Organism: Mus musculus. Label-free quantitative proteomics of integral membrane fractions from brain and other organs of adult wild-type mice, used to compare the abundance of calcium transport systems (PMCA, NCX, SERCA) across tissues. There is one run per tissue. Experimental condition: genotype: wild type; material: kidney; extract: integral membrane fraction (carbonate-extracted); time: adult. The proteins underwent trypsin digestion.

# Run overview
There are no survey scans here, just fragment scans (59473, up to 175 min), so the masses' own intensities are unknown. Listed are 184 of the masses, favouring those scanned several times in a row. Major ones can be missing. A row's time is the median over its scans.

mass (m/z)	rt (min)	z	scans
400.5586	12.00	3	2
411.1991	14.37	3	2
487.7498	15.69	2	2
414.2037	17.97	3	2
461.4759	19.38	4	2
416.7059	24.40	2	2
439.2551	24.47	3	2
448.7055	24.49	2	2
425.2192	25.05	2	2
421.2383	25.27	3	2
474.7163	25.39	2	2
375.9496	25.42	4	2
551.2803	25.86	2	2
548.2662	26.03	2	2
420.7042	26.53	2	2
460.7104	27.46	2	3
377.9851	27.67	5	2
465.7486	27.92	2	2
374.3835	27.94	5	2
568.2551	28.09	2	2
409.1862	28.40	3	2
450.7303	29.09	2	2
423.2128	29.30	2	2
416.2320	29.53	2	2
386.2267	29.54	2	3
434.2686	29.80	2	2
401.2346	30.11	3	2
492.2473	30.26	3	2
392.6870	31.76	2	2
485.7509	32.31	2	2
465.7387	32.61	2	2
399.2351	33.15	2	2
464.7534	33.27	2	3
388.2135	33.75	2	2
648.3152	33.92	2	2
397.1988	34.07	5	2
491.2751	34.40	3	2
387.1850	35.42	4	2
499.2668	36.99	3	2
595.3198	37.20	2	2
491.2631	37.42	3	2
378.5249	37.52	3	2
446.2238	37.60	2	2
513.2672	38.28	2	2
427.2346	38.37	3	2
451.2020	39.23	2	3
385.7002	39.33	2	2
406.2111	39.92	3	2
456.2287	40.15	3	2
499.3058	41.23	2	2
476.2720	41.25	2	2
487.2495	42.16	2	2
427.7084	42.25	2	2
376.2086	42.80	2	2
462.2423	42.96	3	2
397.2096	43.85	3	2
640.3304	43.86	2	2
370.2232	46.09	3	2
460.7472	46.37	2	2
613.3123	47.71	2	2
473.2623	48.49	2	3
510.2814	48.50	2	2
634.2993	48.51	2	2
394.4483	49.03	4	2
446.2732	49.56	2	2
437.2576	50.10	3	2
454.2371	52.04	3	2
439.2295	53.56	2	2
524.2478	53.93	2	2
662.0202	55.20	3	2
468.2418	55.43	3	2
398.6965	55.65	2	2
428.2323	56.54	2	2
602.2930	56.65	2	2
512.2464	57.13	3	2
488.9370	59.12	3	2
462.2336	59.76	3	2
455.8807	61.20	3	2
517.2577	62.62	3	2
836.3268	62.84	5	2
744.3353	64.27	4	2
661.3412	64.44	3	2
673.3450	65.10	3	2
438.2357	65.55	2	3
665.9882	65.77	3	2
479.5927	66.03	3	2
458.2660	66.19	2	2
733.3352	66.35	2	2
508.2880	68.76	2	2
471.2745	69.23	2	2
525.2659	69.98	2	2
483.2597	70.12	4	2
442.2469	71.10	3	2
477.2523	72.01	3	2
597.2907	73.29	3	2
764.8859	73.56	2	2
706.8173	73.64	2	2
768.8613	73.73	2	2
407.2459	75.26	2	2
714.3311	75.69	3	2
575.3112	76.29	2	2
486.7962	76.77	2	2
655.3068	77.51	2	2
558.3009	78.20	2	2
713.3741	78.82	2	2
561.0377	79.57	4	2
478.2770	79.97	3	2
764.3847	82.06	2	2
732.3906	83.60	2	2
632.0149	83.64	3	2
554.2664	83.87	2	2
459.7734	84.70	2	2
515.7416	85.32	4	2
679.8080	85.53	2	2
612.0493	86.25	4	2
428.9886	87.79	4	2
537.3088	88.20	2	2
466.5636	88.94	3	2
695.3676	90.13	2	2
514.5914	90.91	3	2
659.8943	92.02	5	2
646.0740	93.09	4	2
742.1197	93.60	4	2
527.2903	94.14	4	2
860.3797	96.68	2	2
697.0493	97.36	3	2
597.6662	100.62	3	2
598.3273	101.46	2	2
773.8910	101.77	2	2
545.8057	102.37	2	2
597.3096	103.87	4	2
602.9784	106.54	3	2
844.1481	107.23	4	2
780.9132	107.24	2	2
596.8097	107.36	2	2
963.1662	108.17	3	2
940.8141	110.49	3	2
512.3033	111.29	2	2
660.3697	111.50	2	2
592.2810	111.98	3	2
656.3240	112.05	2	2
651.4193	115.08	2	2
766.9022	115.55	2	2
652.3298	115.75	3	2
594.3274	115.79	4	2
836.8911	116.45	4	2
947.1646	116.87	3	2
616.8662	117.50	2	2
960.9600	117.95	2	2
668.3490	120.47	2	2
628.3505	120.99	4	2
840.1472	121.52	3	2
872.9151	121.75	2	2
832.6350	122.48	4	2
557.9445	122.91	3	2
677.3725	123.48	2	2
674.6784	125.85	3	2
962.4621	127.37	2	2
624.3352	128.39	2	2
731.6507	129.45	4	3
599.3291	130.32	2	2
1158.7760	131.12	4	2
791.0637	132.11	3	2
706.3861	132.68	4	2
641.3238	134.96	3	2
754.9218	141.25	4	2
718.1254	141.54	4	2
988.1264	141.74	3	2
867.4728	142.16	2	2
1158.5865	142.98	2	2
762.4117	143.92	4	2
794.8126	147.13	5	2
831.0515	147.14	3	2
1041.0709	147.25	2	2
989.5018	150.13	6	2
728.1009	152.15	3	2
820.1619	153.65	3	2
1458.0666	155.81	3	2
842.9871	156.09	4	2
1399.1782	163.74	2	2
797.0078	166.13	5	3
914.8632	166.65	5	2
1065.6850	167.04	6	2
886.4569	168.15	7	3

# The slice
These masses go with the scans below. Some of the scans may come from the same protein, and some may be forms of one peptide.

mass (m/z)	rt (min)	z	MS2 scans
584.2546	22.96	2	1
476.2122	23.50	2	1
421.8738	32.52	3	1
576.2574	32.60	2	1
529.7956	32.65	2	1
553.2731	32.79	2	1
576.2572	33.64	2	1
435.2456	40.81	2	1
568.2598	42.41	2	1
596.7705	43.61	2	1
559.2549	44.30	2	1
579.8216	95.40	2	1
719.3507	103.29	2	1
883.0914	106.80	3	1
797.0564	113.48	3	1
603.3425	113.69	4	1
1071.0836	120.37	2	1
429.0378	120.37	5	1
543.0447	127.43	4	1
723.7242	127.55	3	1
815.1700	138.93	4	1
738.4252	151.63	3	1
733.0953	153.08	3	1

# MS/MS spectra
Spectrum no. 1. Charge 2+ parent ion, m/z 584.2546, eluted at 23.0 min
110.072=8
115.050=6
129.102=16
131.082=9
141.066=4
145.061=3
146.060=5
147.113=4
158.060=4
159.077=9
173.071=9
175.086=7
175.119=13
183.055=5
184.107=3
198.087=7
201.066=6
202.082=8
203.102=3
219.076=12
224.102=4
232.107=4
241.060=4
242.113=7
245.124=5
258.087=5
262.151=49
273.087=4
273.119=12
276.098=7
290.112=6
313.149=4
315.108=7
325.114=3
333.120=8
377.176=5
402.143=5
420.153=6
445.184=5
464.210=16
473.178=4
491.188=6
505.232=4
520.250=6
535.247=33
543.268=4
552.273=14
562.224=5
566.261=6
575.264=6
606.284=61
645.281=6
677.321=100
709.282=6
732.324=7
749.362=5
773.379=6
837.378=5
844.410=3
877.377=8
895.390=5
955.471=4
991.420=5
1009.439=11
Annotated peaks: 175.119 y(1); 262.151 y(2); 377.176 y(3); 464.210 y(4); 535.247 y(5); 606.284 y(6); 677.321 y(7); 895.390 y(8); 1009.439 y(10); 159.077 b(2); 273.119 b(4); 491.188 b(5); 562.224 b(6); 245.124 y(2)-NH3; 877.377 y(8)-H2O; 991.420 y(10)-H2O; 141.066 b(2)-H2O; 198.087 b(3)-H2O; 473.178 b(5)-H2O; 131.082 a(2); 115.050 internal GG; 145.061 internal SG; 202.082 internal SGG; 276.098 internal GW(diox); 290.112 internal W(diox)A; 333.120 internal GGW(diox); 420.153 internal SGGW(diox)
Ranked matches:
1. ASGGW(diox)AAASDSR (prob. 0.90)
Source protein: Glutathione hydrolase 1 proenzyme (Ggt1, Q60928)

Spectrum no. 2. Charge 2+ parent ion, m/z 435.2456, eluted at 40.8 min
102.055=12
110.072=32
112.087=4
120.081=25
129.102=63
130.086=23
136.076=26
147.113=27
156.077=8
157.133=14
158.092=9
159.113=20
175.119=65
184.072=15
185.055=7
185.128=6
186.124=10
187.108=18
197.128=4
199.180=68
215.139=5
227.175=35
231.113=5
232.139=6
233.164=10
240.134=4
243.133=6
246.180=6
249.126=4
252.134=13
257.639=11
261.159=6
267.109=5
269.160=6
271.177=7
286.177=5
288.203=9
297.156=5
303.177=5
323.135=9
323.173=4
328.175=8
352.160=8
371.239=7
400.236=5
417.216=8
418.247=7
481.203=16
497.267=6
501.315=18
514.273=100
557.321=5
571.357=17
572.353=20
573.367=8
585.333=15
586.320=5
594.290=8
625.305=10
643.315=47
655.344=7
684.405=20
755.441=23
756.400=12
Annotated peaks: 175.119 y(1); 232.139 y(2); 303.177 y(3); 417.216 y(4); 514.273 y(5); 257.639 y(5)++; 643.315 y(6); 756.400 y(7); 227.175 b(2); 158.092 y(1)-NH3; 249.126 y(5)-NH3++; 625.305 y(6)-H2O; 199.180 a(2); 102.055 imm. E; 112.087 imm. R-NH3
Ranked matches:
1. LLEPNAGR (prob. 0.99)
Source protein: ATP-binding cassette sub-family C member 10 (Abcc10, Q8R4P9)

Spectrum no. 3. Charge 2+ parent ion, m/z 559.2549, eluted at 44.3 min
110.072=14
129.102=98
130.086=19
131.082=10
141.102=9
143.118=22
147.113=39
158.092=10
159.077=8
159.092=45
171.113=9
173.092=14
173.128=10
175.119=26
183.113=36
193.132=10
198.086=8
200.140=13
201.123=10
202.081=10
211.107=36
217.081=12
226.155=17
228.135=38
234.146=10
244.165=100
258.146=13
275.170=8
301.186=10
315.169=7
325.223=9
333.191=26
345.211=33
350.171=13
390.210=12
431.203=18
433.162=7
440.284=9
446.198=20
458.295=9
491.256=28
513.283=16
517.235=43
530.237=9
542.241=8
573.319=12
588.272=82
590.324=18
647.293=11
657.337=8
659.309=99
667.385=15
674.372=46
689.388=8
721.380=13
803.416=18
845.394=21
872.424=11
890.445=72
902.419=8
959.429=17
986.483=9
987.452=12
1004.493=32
Annotated peaks: 175.119 y(1); 446.198 y(4); 517.235 y(5); 588.272 y(6); 659.309 y(7); 845.394 y(8); 902.419 y(9); 959.429 y(10); 159.077 b(2); 530.237 b(6); 158.092 y(1)-NH3; 198.086 b(3)-H2O; 131.082 a(2); 202.081 internal SGG; 159.092 imm. W
Ranked matches:
1. ASGGWAAASD(-h2o)SR (prob. 0.50)
2. ASGGWAAASDS(-h2o)R (prob. 0.20)
3. ASGGWAAAS(-h2o)DSR (prob. 0.20)
The site of the modification is ambiguous.
Source protein: Glutathione hydrolase 1 proenzyme (Ggt1, Q60928)

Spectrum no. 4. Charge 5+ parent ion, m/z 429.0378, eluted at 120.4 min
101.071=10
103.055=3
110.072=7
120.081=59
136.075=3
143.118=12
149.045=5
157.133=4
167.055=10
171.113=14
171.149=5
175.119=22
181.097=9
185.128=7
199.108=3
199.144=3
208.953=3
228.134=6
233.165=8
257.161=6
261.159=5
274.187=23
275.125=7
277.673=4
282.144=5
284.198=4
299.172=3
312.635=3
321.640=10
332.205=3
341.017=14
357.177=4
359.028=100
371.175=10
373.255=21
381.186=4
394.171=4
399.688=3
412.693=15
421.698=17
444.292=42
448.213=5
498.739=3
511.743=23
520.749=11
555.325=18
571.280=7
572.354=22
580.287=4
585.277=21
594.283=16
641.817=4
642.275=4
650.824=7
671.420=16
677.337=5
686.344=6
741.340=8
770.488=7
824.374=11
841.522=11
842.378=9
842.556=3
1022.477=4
Annotated peaks: 175.119 y(1); 274.187 y(2); 373.255 y(3); 444.292 y(4); 572.354 y(5); 671.420 y(6); 770.488 y(7); 841.522 y(8); 275.125 b(2); 642.275 b(5); 321.640 b(5)++; 741.340 b(6); 371.175 b(6)++; 421.698 b(7)++; 520.749 b(9)++; 594.283 b(10)++; 650.824 b(11)++; 686.344 b(12)++; 257.161 y(2)-NH3; 555.325 y(5)-NH3; 394.171 b(3)-H2O; 312.635 b(5)-H2O++; 824.374 b(7)-H2O; 412.693 b(7)-H2O++; 1022.477 b(9)-H2O; 511.743 b(9)-H2O++; 585.277 b(10)-H2O++; 641.817 b(11)-H2O++; 677.337 b(12)-H2O++; 143.118 internal AV-CO; 157.133 internal IA-CO; 171.113 internal AV; 171.149 internal VV-CO; 181.097 internal TP-H2O; 185.128 internal IA; 199.108 internal TP; 199.144 internal VV; 228.134 internal VQ; 233.165 internal FI-CO; 261.159 internal FI; 284.198 internal IAV; 299.172 internal VQA; 101.071 imm. Q; 110.072 imm. H; 120.081 imm. F
Ranked matches:
1. HHHTEVTPTFIAVVQAVVR (prob. 0.99)
Source protein: Glutathione hydrolase 1 proenzyme (Ggt1, Q60928)

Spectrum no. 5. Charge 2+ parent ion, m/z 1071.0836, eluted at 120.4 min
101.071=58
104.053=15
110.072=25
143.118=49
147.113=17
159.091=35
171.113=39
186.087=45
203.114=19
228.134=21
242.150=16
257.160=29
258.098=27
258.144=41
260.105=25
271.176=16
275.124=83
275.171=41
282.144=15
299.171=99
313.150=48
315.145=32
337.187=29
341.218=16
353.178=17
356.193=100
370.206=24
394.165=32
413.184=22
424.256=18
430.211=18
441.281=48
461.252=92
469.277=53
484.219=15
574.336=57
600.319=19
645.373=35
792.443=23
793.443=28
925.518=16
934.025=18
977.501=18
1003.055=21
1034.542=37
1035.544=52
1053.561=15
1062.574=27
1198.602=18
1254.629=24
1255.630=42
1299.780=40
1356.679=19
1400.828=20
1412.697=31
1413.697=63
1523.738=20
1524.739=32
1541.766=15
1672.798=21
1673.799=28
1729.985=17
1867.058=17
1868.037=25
Annotated peaks: 1299.780 y(12); 1400.828 y(13); 1729.985 y(16); 1867.058 y(17); 934.025 y(17)++; 275.124 b(2); 257.160 y(2)-NH3; 925.518 y(17)-NH3++; 1062.574 p-NH3++; 101.071 imm. Q; 110.072 imm. H
Ranked matches:
1. HHHTEVTPTFIAVVQAVVR (prob. 0.60)
Source protein: Glutathione hydrolase 1 proenzyme (Ggt1, Q60928), if the peptide is right

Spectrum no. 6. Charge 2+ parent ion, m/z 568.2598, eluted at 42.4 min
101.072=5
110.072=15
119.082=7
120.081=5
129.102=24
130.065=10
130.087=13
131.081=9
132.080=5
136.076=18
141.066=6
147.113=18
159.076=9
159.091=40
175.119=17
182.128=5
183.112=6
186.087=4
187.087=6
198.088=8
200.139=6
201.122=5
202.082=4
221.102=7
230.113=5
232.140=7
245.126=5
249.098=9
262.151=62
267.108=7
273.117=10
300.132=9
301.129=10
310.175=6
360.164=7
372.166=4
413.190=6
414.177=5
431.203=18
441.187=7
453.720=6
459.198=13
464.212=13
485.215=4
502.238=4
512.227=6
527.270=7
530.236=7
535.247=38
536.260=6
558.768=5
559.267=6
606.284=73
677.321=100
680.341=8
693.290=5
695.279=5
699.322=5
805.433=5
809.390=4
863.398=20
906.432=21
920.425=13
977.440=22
Against scan 1, the neutral mass is about 31.99 Da lighter. Recurring here: scan 1's b(2), b(4), y(1), y(2), y(4), y(5), y(6) and y(7). Moved by the same mass: that scan's b(5) to 459.198, b(6) to 530.236, y(8) to 863.398, y(10) to 977.440.
Annotated peaks: 175.119 y(1); 262.151 y(2); 464.212 y(4); 535.247 y(5); 606.284 y(6); 677.321 y(7); 863.398 y(8); 920.425 y(9); 977.440 y(10); 159.076 b(2); 273.117 b(4); 459.198 b(5); 530.236 b(6); 245.126 y(2)-NH3; 141.066 b(2)-H2O; 198.088 b(3)-H2O; 441.187 b(5)-H2O; 512.227 b(6)-H2O; 131.081 a(2); 431.203 a(5); 502.238 a(6); 202.082 internal SGG; 230.113 internal AAS; 301.129 internal GGW; 372.166 internal GGWA; 159.091 imm. W
Ranked matches:
1. ASGGWAAASDSR (prob. 0.99)
Source protein: Glutathione hydrolase 1 proenzyme (Ggt1, Q60928)

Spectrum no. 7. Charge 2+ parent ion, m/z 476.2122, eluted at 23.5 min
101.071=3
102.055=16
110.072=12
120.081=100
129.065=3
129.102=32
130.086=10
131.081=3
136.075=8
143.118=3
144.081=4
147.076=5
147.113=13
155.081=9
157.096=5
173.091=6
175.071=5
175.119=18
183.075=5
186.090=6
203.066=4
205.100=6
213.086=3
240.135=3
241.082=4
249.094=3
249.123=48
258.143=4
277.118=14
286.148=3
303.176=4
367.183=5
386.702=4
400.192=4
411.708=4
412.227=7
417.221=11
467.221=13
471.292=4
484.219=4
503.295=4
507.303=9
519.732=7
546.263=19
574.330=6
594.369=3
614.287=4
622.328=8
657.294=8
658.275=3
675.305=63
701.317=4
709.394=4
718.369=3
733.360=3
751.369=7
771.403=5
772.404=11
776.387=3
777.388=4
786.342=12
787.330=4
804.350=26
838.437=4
Annotated peaks: 175.119 y(1); 303.176 y(2); 417.221 y(3); 546.263 y(4); 675.305 y(5); 804.350 y(6); 277.118 b(2); 286.148 y(2)-NH3; 400.192 y(3)-NH3; 657.294 y(5)-H2O; 658.275 y(5)-NH3; 786.342 y(6)-H2O; 249.123 a(2); 101.071 imm. Q; 102.055 imm. E; 120.081 imm. F
Ranked matches:
1. FEEENQR (prob. 0.99)
Source protein: ATP-binding cassette sub-family C member 10 (Abcc10, Q8R4P9)

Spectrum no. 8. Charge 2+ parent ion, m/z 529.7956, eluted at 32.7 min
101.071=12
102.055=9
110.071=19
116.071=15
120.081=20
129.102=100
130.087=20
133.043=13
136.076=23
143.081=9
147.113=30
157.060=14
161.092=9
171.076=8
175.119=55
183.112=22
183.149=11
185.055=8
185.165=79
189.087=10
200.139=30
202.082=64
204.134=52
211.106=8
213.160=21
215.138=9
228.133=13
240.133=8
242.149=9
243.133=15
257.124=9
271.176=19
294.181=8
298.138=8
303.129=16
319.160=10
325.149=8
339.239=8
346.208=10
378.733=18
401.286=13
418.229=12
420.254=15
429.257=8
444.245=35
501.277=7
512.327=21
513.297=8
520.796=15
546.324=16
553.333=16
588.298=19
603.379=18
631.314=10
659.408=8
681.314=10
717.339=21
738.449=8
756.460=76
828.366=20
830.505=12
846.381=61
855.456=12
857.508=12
Annotated peaks: 147.113 y(1); 204.134 y(2); 319.160 y(3); 418.229 y(4); 546.324 y(5); 659.408 y(6); 756.460 y(7); 378.733 y(7)++; 857.508 y(8); 429.257 y(8)++; 202.082 b(2); 303.129 b(3); 855.456 b(8); 129.102 y(1)-H2O; 130.087 y(1)-NH3; 738.449 y(7)-H2O; 420.254 y(8)-H2O++; 185.055 b(2)-NH3; 339.239 internal PIK; 553.333 internal PIKVD
Ranked matches:
1. SNTPIKVDGK (prob. 0.99)
Source protein: Glucose-6-phosphate isomerase (Gpi, P06745)
Probable co-eluting peptide: VIEEGSPAEK (2+), giving 213.160 b(2); 444.245 y(4); 588.298 y(6); 717.339 y(7); 846.381 y(8)

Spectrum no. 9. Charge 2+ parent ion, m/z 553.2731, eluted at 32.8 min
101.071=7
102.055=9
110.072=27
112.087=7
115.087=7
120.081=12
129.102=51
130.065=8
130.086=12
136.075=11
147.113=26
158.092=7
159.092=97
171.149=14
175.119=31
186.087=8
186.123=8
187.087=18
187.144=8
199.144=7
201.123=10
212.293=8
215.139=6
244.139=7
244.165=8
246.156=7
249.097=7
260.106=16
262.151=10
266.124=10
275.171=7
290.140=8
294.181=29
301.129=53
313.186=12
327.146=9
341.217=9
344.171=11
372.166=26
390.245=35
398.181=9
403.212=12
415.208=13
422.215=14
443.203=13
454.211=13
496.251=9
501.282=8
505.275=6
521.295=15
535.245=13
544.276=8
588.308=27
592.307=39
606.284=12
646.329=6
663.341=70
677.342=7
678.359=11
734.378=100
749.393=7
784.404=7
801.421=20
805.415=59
Annotated peaks: 147.113 y(1); 390.245 y(3); 505.275 y(4); 592.307 y(5); 663.341 y(6); 734.378 y(7); 805.415 y(8); 403.212 y(8)++; 496.251 y(9)++; 301.129 b(3); 372.166 b(4); 443.203 b(5); 129.102 y(1)-H2O; 130.086 y(1)-NH3; 344.171 a(4); 415.208 a(5); 244.139 internal SR; 112.087 imm. R-NH3; 159.092 imm. W
Ranked matches:
1. GGWAAASDSRK (prob. 0.99)
Source protein: Glutathione hydrolase 1 proenzyme (Ggt1, Q60928)

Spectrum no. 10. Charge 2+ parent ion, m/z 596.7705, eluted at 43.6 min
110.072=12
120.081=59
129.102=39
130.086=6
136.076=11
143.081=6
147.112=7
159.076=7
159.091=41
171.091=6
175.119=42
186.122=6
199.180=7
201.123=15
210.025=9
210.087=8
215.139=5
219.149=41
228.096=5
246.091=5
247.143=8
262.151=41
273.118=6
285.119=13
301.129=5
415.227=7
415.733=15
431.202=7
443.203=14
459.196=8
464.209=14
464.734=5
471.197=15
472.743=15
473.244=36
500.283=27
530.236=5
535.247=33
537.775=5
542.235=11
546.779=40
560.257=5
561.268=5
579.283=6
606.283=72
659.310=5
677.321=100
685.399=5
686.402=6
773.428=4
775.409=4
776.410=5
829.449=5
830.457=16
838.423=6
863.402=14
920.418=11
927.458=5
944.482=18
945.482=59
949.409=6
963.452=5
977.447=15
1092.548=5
Annotated peaks: none made
Ranked matches: unidentified

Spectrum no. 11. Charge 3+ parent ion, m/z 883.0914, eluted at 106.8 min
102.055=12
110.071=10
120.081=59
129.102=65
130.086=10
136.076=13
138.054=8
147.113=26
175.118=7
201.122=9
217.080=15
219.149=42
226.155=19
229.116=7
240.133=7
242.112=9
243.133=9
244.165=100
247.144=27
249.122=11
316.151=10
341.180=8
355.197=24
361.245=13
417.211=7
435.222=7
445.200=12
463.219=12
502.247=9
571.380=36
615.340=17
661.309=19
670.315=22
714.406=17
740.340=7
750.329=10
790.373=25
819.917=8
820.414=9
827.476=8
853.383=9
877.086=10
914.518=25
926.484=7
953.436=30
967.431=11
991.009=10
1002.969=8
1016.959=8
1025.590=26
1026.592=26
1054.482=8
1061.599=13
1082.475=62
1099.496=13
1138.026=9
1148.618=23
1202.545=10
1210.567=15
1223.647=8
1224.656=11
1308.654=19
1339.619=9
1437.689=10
Annotated peaks: 147.113 y(1); 244.165 y(2); 502.247 y(4); 615.340 y(5); 714.406 y(6); 827.476 y(7); 914.518 y(8); 1061.599 y(9); 1148.618 y(10); 1308.654 y(11); 1437.689 y(12); 790.373 b(6); 953.436 b(7); 1082.475 b(8); 1210.567 b(9); 1339.619 b(10); 670.315 b(10)++; 750.329 b(11)++; 967.431 b(15)++; 1016.959 b(16)++; 1138.026 b(18)++; 1202.545 b(19)++; 129.102 y(1)-H2O; 130.086 y(1)-NH3; 226.155 y(2)-H2O; 355.197 y(3)-H2O; 661.309 b(10)-H2O++; 1054.482 a(8); 877.086 p-H2O+++; 201.122 internal SL; 243.133 internal LE; 435.222 internal SFSL; 102.055 imm. E; 120.081 imm. F; 136.076 imm. Y
Ranked matches:
1. IFDREEYEKEC(cam)SFSLVLEEPK (prob. 0.99)
Source protein: Na/Ca exchanger (Q9ET72)

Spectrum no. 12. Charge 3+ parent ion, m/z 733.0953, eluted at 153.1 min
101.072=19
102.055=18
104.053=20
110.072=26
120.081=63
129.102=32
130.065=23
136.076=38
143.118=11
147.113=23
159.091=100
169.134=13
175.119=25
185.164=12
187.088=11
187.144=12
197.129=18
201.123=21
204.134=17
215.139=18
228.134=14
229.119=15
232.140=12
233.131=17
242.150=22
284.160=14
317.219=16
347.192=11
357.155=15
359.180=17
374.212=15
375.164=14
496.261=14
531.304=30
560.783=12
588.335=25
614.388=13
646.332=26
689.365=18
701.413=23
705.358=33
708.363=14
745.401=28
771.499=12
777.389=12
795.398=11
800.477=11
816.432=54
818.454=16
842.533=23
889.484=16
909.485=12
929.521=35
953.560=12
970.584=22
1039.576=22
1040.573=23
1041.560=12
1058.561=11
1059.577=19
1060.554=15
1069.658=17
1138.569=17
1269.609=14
Annotated peaks: 147.113 y(1); 204.134 y(2); 317.219 y(3); 771.499 y(7); 842.533 y(8); 970.584 y(9); 1069.658 y(10); 215.139 b(2); 129.102 y(1)-H2O; 953.560 y(9)-NH3; 197.129 b(2)-H2O; 187.144 a(2); 284.160 internal SPV; 101.072 imm. Q; 104.053 imm. M; 159.091 imm. W
Ranked matches:
1. LTVTSPVLMWVQALDLILGK (prob. 0.90)
Source protein: Xylulose kinase (Xylb, Q3TNA1)

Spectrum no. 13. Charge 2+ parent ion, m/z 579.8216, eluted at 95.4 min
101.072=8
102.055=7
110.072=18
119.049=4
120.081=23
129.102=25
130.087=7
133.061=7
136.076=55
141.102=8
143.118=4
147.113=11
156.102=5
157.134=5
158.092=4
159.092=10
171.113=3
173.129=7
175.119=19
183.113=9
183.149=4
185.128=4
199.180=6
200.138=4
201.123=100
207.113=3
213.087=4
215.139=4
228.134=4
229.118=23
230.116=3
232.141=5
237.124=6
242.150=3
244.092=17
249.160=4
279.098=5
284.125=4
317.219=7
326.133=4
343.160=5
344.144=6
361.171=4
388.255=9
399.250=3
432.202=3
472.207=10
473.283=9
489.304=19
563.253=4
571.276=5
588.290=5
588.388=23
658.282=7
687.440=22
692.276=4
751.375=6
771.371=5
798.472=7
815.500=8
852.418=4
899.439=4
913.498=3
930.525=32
Annotated peaks: 147.113 y(1); 317.219 y(3); 388.255 y(4); 489.304 y(5); 687.440 y(7); 815.500 y(8); 930.525 y(9); 229.118 b(2); 344.144 b(3); 472.207 b(4); 571.276 b(5); 899.439 b(9); 129.102 y(1)-H2O; 130.087 y(1)-NH3; 798.472 y(8)-NH3; 399.250 y(8)-H2O++; 913.498 y(9)-NH3; 326.133 b(3)-H2O; 201.123 a(2); 143.118 internal GL-CO; 171.113 internal GL; 200.138 internal QV-CO; 228.134 internal QV; 242.150 internal AGL; 244.092 internal DQ; 343.160 internal DQV; 101.072 imm. Q
Ranked matches:
1. DIDQVVTAGLK (prob. 0.99)
Source protein: Glutathione hydrolase 1 proenzyme (Ggt1, Q60928)

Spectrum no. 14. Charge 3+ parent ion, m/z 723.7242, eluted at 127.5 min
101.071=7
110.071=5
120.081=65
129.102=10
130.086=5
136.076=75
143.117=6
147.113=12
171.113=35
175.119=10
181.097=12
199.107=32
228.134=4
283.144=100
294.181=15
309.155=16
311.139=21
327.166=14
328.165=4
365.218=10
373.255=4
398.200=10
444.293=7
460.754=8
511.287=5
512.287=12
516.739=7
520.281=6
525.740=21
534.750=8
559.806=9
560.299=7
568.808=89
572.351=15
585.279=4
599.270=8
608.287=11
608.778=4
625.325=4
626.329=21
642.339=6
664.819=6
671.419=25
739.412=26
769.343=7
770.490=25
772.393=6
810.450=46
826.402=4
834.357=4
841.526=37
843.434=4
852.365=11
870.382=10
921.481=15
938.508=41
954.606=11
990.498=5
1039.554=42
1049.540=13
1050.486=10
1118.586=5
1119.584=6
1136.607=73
Annotated peaks: none made
Ranked matches: unidentified

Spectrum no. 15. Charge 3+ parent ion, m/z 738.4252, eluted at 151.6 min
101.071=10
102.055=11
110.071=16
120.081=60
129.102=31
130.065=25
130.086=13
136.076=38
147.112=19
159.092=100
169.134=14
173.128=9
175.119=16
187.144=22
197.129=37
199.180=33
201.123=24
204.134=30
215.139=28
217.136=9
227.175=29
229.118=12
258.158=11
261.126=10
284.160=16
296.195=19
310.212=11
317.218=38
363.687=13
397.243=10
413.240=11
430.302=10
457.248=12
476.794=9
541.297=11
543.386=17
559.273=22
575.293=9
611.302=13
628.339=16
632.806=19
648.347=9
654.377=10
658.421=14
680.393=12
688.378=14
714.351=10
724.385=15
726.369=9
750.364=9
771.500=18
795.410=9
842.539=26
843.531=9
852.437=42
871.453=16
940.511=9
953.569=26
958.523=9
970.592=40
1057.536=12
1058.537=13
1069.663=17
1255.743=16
Against scan 12, this peptide measures about 15.99 Da heavier. Recurring here: that scan's b(2), y(1), y(2), y(3), y(7), y(8), y(9) and y(10).
Annotated peaks: 147.112 y(1); 204.134 y(2); 317.218 y(3); 430.302 y(4); 543.386 y(5); 658.421 y(6); 771.500 y(7); 842.539 y(8); 970.592 y(9); 1069.663 y(10); 1255.743 y(11); 215.139 b(2); 958.523 b(9); 129.102 y(1)-H2O; 130.086 y(1)-NH3; 953.569 y(9)-NH3; 476.794 y(9)-H2O++; 197.129 b(2)-H2O; 296.195 b(3)-H2O; 397.243 b(4)-H2O; 680.393 b(7)-H2O; 940.511 b(9)-H2O; 187.144 a(2); 173.128 internal TV-CO; 199.180 internal LI-CO; 201.123 internal TV; 227.175 internal LI; 229.118 internal LD; 261.126 internal LM(ox); 284.160 internal SPV; 310.212 internal PVL; 413.240 internal ALDL; 457.248 internal PVLM(ox); 101.071 imm. Q; 159.092 imm. W
Ranked matches:
1. LTVTSPVLM(ox)WVQALDLILGK (prob. 0.99)
Source protein: Xylulose kinase (Xylb, Q3TNA1)

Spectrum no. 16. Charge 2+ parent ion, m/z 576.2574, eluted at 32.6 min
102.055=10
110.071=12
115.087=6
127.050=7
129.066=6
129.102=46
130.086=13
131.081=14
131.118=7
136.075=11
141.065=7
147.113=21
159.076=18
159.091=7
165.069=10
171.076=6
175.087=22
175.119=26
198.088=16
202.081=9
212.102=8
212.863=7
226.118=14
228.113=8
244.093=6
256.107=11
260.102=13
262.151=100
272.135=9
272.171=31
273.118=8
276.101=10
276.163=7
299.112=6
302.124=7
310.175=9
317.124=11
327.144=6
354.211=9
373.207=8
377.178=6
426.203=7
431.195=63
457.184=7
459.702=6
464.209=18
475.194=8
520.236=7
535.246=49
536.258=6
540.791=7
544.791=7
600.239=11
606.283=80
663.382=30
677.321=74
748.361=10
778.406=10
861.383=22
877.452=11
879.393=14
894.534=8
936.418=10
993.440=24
Compared with scan 6, this peptide measures about 16.00 Da heavier. Shared peaks include that scan's b(2), b(4), y(1), y(2), y(4), y(5), y(6) and y(7). Shifted by that mass: that scan's b(5) to 475.194, y(8) to 879.393, y(9) to 936.418, y(10) to 993.440.
Annotated peaks: 175.119 y(1); 262.151 y(2); 377.178 y(3); 464.209 y(4); 535.246 y(5); 606.283 y(6); 677.321 y(7); 879.393 y(8); 936.418 y(9); 993.440 y(10); 159.076 b(2); 273.118 b(4); 475.194 b(5); 861.383 y(8)-H2O; 431.195 y(8)-H2O++; 459.702 y(9)-H2O++; 141.065 b(2)-H2O; 198.088 b(3)-H2O; 457.184 b(5)-H2O; 131.081 a(2); 202.081 internal SGG; 260.102 internal GW(ox); 317.124 internal GGW(ox); 159.091 imm. W
Ranked matches:
1. ASGGW(ox)AAASDSR (prob. 0.90)
Source protein: Glutathione hydrolase 1 proenzyme (Ggt1, Q60928)

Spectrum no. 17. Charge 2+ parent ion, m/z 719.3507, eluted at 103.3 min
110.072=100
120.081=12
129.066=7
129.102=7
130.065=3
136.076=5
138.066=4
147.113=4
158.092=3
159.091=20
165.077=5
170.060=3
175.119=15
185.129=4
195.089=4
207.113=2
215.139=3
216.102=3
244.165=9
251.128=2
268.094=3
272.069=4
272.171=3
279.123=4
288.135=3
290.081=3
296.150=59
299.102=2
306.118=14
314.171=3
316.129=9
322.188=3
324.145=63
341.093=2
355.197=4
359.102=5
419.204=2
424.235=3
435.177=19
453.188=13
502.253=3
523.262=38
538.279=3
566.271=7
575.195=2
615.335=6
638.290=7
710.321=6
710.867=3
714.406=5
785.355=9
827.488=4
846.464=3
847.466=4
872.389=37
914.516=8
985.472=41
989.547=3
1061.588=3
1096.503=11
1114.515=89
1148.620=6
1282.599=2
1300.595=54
Against scan 11, the neutral mass is about 1209.57 Da lighter. Recurring here: scan 11's y(2), y(4), y(5), y(6), y(7), y(8), y(9) and y(10).
Annotated peaks: 147.113 y(1); 244.165 y(2); 502.253 y(4); 615.335 y(5); 714.406 y(6); 827.488 y(7); 914.516 y(8); 1061.588 y(9); 1148.620 y(10); 290.081 b(2); 129.102 y(1)-H2O; 355.197 y(3)-H2O; 272.069 b(2)-H2O; 359.102 b(3)-H2O; 120.081 imm. F
Ranked matches:
1. EC(cam)SFSLVLEEPK (prob. 0.90)
Source protein: Na/Ca exchanger (Q9ET72)
Probable co-eluting peptide: HWEISFDSNFR (2+), giving 175.119 y(1); 322.188 y(2); 324.145 b(2); 453.188 b(3); 523.262 y(4); 566.271 b(4); 638.290 y(5); 785.355 y(6); 872.389 y(7); 985.472 y(8); 1114.515 y(9); 1300.595 y(10)

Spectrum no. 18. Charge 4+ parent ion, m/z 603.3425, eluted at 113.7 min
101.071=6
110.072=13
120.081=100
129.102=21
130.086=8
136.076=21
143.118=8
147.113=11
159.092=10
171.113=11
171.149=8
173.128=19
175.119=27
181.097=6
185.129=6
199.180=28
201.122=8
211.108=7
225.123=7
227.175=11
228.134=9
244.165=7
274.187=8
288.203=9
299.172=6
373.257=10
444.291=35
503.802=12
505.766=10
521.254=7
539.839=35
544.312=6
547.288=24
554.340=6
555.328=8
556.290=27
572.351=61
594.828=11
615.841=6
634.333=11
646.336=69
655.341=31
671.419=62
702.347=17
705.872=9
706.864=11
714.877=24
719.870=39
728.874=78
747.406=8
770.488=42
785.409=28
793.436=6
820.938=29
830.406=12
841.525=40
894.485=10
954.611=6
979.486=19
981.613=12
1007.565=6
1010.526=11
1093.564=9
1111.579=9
Compared with scan 4, this peptide measures about 269.19 Da heavier. Recurring here: scan 4's y(1), y(2), y(3), y(4), y(5), y(6), y(7) and y(8). Shifted by that mass, divided by the ion's charge: that scan's b(2) to 544.312 (b(4) here), b(6) to 1010.526 (b(8) here), b(6)++ to 505.766 (b(8)++ here), b(7)++ to 556.290 (b(9)++ here), b(9)++ to 655.341 (b(11)++ here).
Annotated peaks: 175.119 y(1); 274.187 y(2); 373.257 y(3); 444.291 y(4); 572.351 y(5); 671.419 y(6); 770.488 y(7); 841.525 y(8); 954.611 y(9); 544.312 b(4); 1010.526 b(8); 505.766 b(8)++; 1111.579 b(9); 556.290 b(9)++; 655.341 b(11)++; 728.874 b(12)++; 820.938 b(14)++; 555.328 y(5)-NH3; 1093.564 b(9)-H2O; 547.288 b(9)-H2O++; 646.336 b(11)-H2O++; 719.870 b(12)-H2O++; 143.118 internal AV-CO; 171.113 internal AV; 173.128 internal VT-CO; 185.129 internal IA; 201.122 internal VT; 228.134 internal VQ; 299.172 internal VQA; 101.071 imm. Q; 110.072 imm. H; 120.081 imm. F
Ranked matches:
1. IRHHHTEVTPTFIAVVQAVVR (prob. 0.99)
Source protein: Glutathione hydrolase 1 proenzyme (Ggt1, Q60928)

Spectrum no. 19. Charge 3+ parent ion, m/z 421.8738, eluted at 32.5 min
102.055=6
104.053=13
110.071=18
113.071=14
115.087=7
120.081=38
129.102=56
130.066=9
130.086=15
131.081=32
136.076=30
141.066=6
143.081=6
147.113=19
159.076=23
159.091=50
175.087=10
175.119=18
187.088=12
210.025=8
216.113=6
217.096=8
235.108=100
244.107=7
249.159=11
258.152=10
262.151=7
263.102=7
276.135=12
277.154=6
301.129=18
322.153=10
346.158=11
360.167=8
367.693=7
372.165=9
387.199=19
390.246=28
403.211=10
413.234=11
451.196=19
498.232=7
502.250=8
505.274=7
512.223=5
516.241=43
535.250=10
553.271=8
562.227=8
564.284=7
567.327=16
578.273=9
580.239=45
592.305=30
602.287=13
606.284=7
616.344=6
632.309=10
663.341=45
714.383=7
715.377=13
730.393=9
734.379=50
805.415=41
Against scan 6, this peptide measures about 128.09 Da heavier. The peaks in common include scan 6's b(2). Shifted by that mass: scan 6's y(2) to 390.246 (y(3) here), y(4) to 592.305 (y(5) here), y(5) to 663.341 (y(6) here), y(6) to 734.379 (y(7) here), y(7) to 805.415 (y(8) here).
Annotated peaks: 147.113 y(1); 390.246 y(3); 505.274 y(4); 592.305 y(5); 663.341 y(6); 734.379 y(7); 367.693 y(7)++; 805.415 y(8); 403.211 y(8)++; 553.271 y(11)++; 159.076 b(2); 129.102 y(1)-H2O; 130.086 y(1)-NH3; 141.066 b(2)-H2O; 512.223 b(6)-H2O; 131.081 a(2); 632.309 p++; 301.129 internal GGW; 372.165 internal GGWA; 159.091 imm. W
Ranked matches:
1. ASGGWAAASDSRK (prob. 0.99)
Source protein: Glutathione hydrolase 1 proenzyme (Ggt1, Q60928)

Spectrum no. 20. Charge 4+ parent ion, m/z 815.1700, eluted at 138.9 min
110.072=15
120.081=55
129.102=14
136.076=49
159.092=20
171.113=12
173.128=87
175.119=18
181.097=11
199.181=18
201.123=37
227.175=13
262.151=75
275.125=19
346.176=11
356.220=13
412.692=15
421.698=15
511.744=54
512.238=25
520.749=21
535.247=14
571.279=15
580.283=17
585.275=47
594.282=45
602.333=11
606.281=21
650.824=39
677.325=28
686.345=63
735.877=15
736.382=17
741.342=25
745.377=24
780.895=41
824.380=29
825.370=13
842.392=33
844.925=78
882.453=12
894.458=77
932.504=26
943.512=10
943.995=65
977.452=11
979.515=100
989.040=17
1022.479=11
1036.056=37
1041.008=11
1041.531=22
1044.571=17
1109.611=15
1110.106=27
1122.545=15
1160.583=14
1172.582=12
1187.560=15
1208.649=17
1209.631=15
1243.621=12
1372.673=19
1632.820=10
Compared with scan 4, this peptide measures about 1116.50 Da heavier. Shared peaks include scan 4's b(2), b(6), b(7)++, b(9)++, b(10)++, b(11)++, b(12)++ and y(1).
Annotated peaks: 175.119 y(1); 262.151 y(2); 535.247 y(5); 606.281 y(6); 677.325 y(7); 977.452 y(10); 745.377 y(15)++; 780.895 y(16)++; 844.925 y(17)++; 894.458 y(18)++; 943.995 y(19)++; 979.515 y(20)++; 1036.056 y(21)++; 1208.649 y(24)++; 275.125 b(2); 741.342 b(6); 842.392 b(7); 421.698 b(7)++; 520.749 b(9)++; 1187.560 b(10); 594.282 b(10)++; 650.824 b(11)++; 686.345 b(12)++; 735.877 b(13)++; 1372.673 y(14)-H2O; 736.382 y(15)-H2O++; 824.380 b(7)-H2O; 412.692 b(7)-H2O++; 1022.479 b(9)-H2O; 511.744 b(9)-H2O++; 585.275 b(10)-H2O++; 171.113 internal AV; 173.128 internal VT-CO; 201.123 internal VT; 346.176 internal PTF; 110.072 imm. H; 120.081 imm. F; 159.092 imm. W
Ranked matches:
1. HHHTEVTPTFIAVVQAVVRASGGWAAASDSR (prob. 0.99)
Source protein: Glutathione hydrolase 1 proenzyme (Ggt1, Q60928)

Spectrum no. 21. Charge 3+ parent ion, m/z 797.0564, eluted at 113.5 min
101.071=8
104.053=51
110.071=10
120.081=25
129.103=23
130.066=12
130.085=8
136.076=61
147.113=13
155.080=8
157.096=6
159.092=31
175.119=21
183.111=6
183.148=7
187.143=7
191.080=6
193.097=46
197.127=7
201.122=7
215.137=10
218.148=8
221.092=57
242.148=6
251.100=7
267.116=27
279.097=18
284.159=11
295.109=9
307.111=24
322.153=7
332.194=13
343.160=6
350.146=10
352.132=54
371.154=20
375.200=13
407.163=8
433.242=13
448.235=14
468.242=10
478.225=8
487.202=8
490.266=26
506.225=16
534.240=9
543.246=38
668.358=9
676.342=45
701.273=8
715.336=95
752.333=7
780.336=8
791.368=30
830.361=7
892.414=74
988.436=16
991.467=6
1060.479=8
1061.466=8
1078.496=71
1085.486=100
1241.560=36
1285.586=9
Annotated peaks: 175.119 y(1); 375.200 y(3); 715.336 y(6); 830.361 y(7); 988.436 y(9); 1085.486 y(10); 543.246 y(10)++; 279.097 b(2); 506.225 b(5); 991.467 b(10); 534.240 y(10)-H2O++; 251.100 a(2); 343.160 internal DVGA; 371.154 internal PGTD; 101.071 imm. Q; 136.076 imm. Y
Ranked matches:
1. YDVGAPSSITISLPGTDPQDAER (prob. 0.90)
Source protein: Transmembrane protein 115 (Tmem115, Q9WUH1)

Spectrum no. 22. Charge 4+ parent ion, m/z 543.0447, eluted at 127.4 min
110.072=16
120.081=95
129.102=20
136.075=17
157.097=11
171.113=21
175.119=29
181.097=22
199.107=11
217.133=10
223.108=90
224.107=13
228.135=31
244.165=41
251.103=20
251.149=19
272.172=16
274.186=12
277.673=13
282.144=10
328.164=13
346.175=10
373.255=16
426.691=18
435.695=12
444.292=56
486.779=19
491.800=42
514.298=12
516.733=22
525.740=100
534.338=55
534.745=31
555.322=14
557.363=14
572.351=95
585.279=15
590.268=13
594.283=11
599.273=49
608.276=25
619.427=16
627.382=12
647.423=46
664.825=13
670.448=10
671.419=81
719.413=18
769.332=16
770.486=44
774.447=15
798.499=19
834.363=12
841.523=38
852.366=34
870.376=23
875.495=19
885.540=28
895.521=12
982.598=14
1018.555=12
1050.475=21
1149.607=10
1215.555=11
Annotated peaks: 175.119 y(1); 274.186 y(2); 373.255 y(3); 444.292 y(4); 572.351 y(5); 671.419 y(6); 770.486 y(7); 841.523 y(8); 769.332 b(6); 870.376 b(7); 435.695 b(7)++; 534.745 b(9)++; 1215.555 b(10); 608.276 b(10)++; 664.825 b(11)++; 555.322 y(5)-NH3; 852.366 b(7)-H2O; 426.691 b(7)-H2O++; 1050.475 b(9)-H2O; 525.740 b(9)-H2O++; 599.273 b(10)-H2O++; 171.113 internal AV; 181.097 internal TP-H2O; 199.107 internal TP; 228.135 internal VQ; 328.164 internal PTF-H2O; 346.175 internal PTF; 110.072 imm. H; 120.081 imm. F
Ranked matches:
1. (fo)-HHHTEVTPTFIAVVQAVVR (prob. 0.30)
2. HHHT(fo)EVTPTFIAVVQAVVR (prob. 0.10)
The site of the modification is ambiguous.
Source protein: Glutathione hydrolase 1 proenzyme (Ggt1, Q60928), if the peptide is right

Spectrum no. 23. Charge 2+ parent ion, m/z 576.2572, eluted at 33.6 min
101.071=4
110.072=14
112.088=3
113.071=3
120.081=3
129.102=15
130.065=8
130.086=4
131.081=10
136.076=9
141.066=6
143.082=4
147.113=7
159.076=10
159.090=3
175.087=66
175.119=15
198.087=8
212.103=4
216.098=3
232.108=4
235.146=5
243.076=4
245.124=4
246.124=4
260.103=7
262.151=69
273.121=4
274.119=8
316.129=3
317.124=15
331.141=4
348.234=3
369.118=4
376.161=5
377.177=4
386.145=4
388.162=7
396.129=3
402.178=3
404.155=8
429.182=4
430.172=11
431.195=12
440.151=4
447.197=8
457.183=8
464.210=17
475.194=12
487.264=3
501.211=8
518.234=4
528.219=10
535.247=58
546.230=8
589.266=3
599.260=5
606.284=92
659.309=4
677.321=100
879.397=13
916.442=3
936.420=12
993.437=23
Same precursor as scan 16. Recurring here: that scan's y(3), y(4), y(5), y(6), y(7), y(8), y(9) and y(10).
Annotated peaks: 175.119 y(1); 262.151 y(2); 377.177 y(3); 464.210 y(4); 535.247 y(5); 606.284 y(6); 677.321 y(7); 879.397 y(8); 936.420 y(9); 993.437 y(10); 159.076 b(2); 216.098 b(3); 273.121 b(4); 475.194 b(5); 546.230 b(6); 245.124 y(2)-NH3; 659.309 y(7)-H2O; 431.195 y(8)-H2O++; 141.066 b(2)-H2O; 198.087 b(3)-H2O; 457.183 b(5)-H2O; 528.219 b(6)-H2O; 599.260 b(7)-H2O; 131.081 a(2); 447.197 a(5); 518.234 a(6); 143.082 internal AA; 232.108 internal GW(ox)-CO; 246.124 internal W(ox)A-CO; 260.103 internal GW(ox); 274.119 internal W(ox)A; 317.124 internal GGW(ox); 331.141 internal GW(ox)A; 388.162 internal GGW(ox)A; 402.178 internal GW(ox)AA; 404.155 internal SGGW(ox); 112.088 imm. R-NH3; 159.090 imm. W
Ranked matches:
1. ASGGW(ox)AAASDSR (prob. 0.90)
Source protein: Glutathione hydrolase 1 proenzyme (Ggt1, Q60928)

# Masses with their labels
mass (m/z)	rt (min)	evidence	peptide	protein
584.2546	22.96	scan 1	ASGGW(diox)AAASDSR	Ggt1
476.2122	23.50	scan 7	FEEENQR	Abcc10
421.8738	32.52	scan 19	ASGGWAAASDSRK	Ggt1
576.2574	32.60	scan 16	ASGGW(ox)AAASDSR	Ggt1
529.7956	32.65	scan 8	SNTPIKVDGK	Gpi
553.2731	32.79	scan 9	GGWAAASDSRK	Ggt1
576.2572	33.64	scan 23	ASGGW(ox)AAASDSR	Ggt1
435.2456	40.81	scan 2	LLEPNAGR	Abcc10
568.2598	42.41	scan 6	ASGGWAAASDSR	Ggt1
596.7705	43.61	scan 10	not assigned	-
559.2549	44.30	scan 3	ASGGWAAASD(-h2o)SR (site uncertain)	Ggt1
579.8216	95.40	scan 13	DIDQVVTAGLK	Ggt1
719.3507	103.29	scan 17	EC(cam)SFSLVLEEPK	Na/Ca exchanger (Q9ET72)
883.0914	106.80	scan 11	IFDREEYEKEC(cam)SFSLVLEEPK	Na/Ca exchanger (Q9ET72)
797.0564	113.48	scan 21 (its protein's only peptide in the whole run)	YDVGAPSSITISLPGTDPQDAER	Tmem115 (rests on one peptide)
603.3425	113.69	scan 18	IRHHHTEVTPTFIAVVQAVVR	Ggt1
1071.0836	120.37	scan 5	HHHTEVTPTFIAVVQAVVR (uncertain)	Ggt1, if the peptide is right
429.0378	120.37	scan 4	HHHTEVTPTFIAVVQAVVR	Ggt1
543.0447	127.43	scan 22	(fo)-HHHTEVTPTFIAVVQAVVR (only a guess)	Ggt1, if the peptide is right
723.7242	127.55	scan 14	not assigned	-
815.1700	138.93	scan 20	HHHTEVTPTFIAVVQAVVRASGGWAAASDSR	Ggt1
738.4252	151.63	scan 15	LTVTSPVLM(ox)WVQALDLILGK	Xylb
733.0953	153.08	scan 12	LTVTSPVLMWVQALDLILGK	Xylb

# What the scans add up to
- Scans 1, 3, 4, 6, 9, 13, 16, 18, 19, 20 and 23: 7 peptides of Glutathione hydrolase 1 proenzyme (Ggt1, Q60928). These scans cover residues 517-561 of its 568 residues. Scans 5 and 22 may belong here too.
- Scans 2 and 7: 2 peptides of ATP-binding cassette sub-family C member 10 (Abcc10, Q8R4P9). These scans cover residues 1131-1137 and 1305-1312 of its 1501 residues.
- Scans 11 and 17: 2 peptides of Na/Ca exchanger (Q9ET72). These scans cover residues 7-27 of its 34 residues.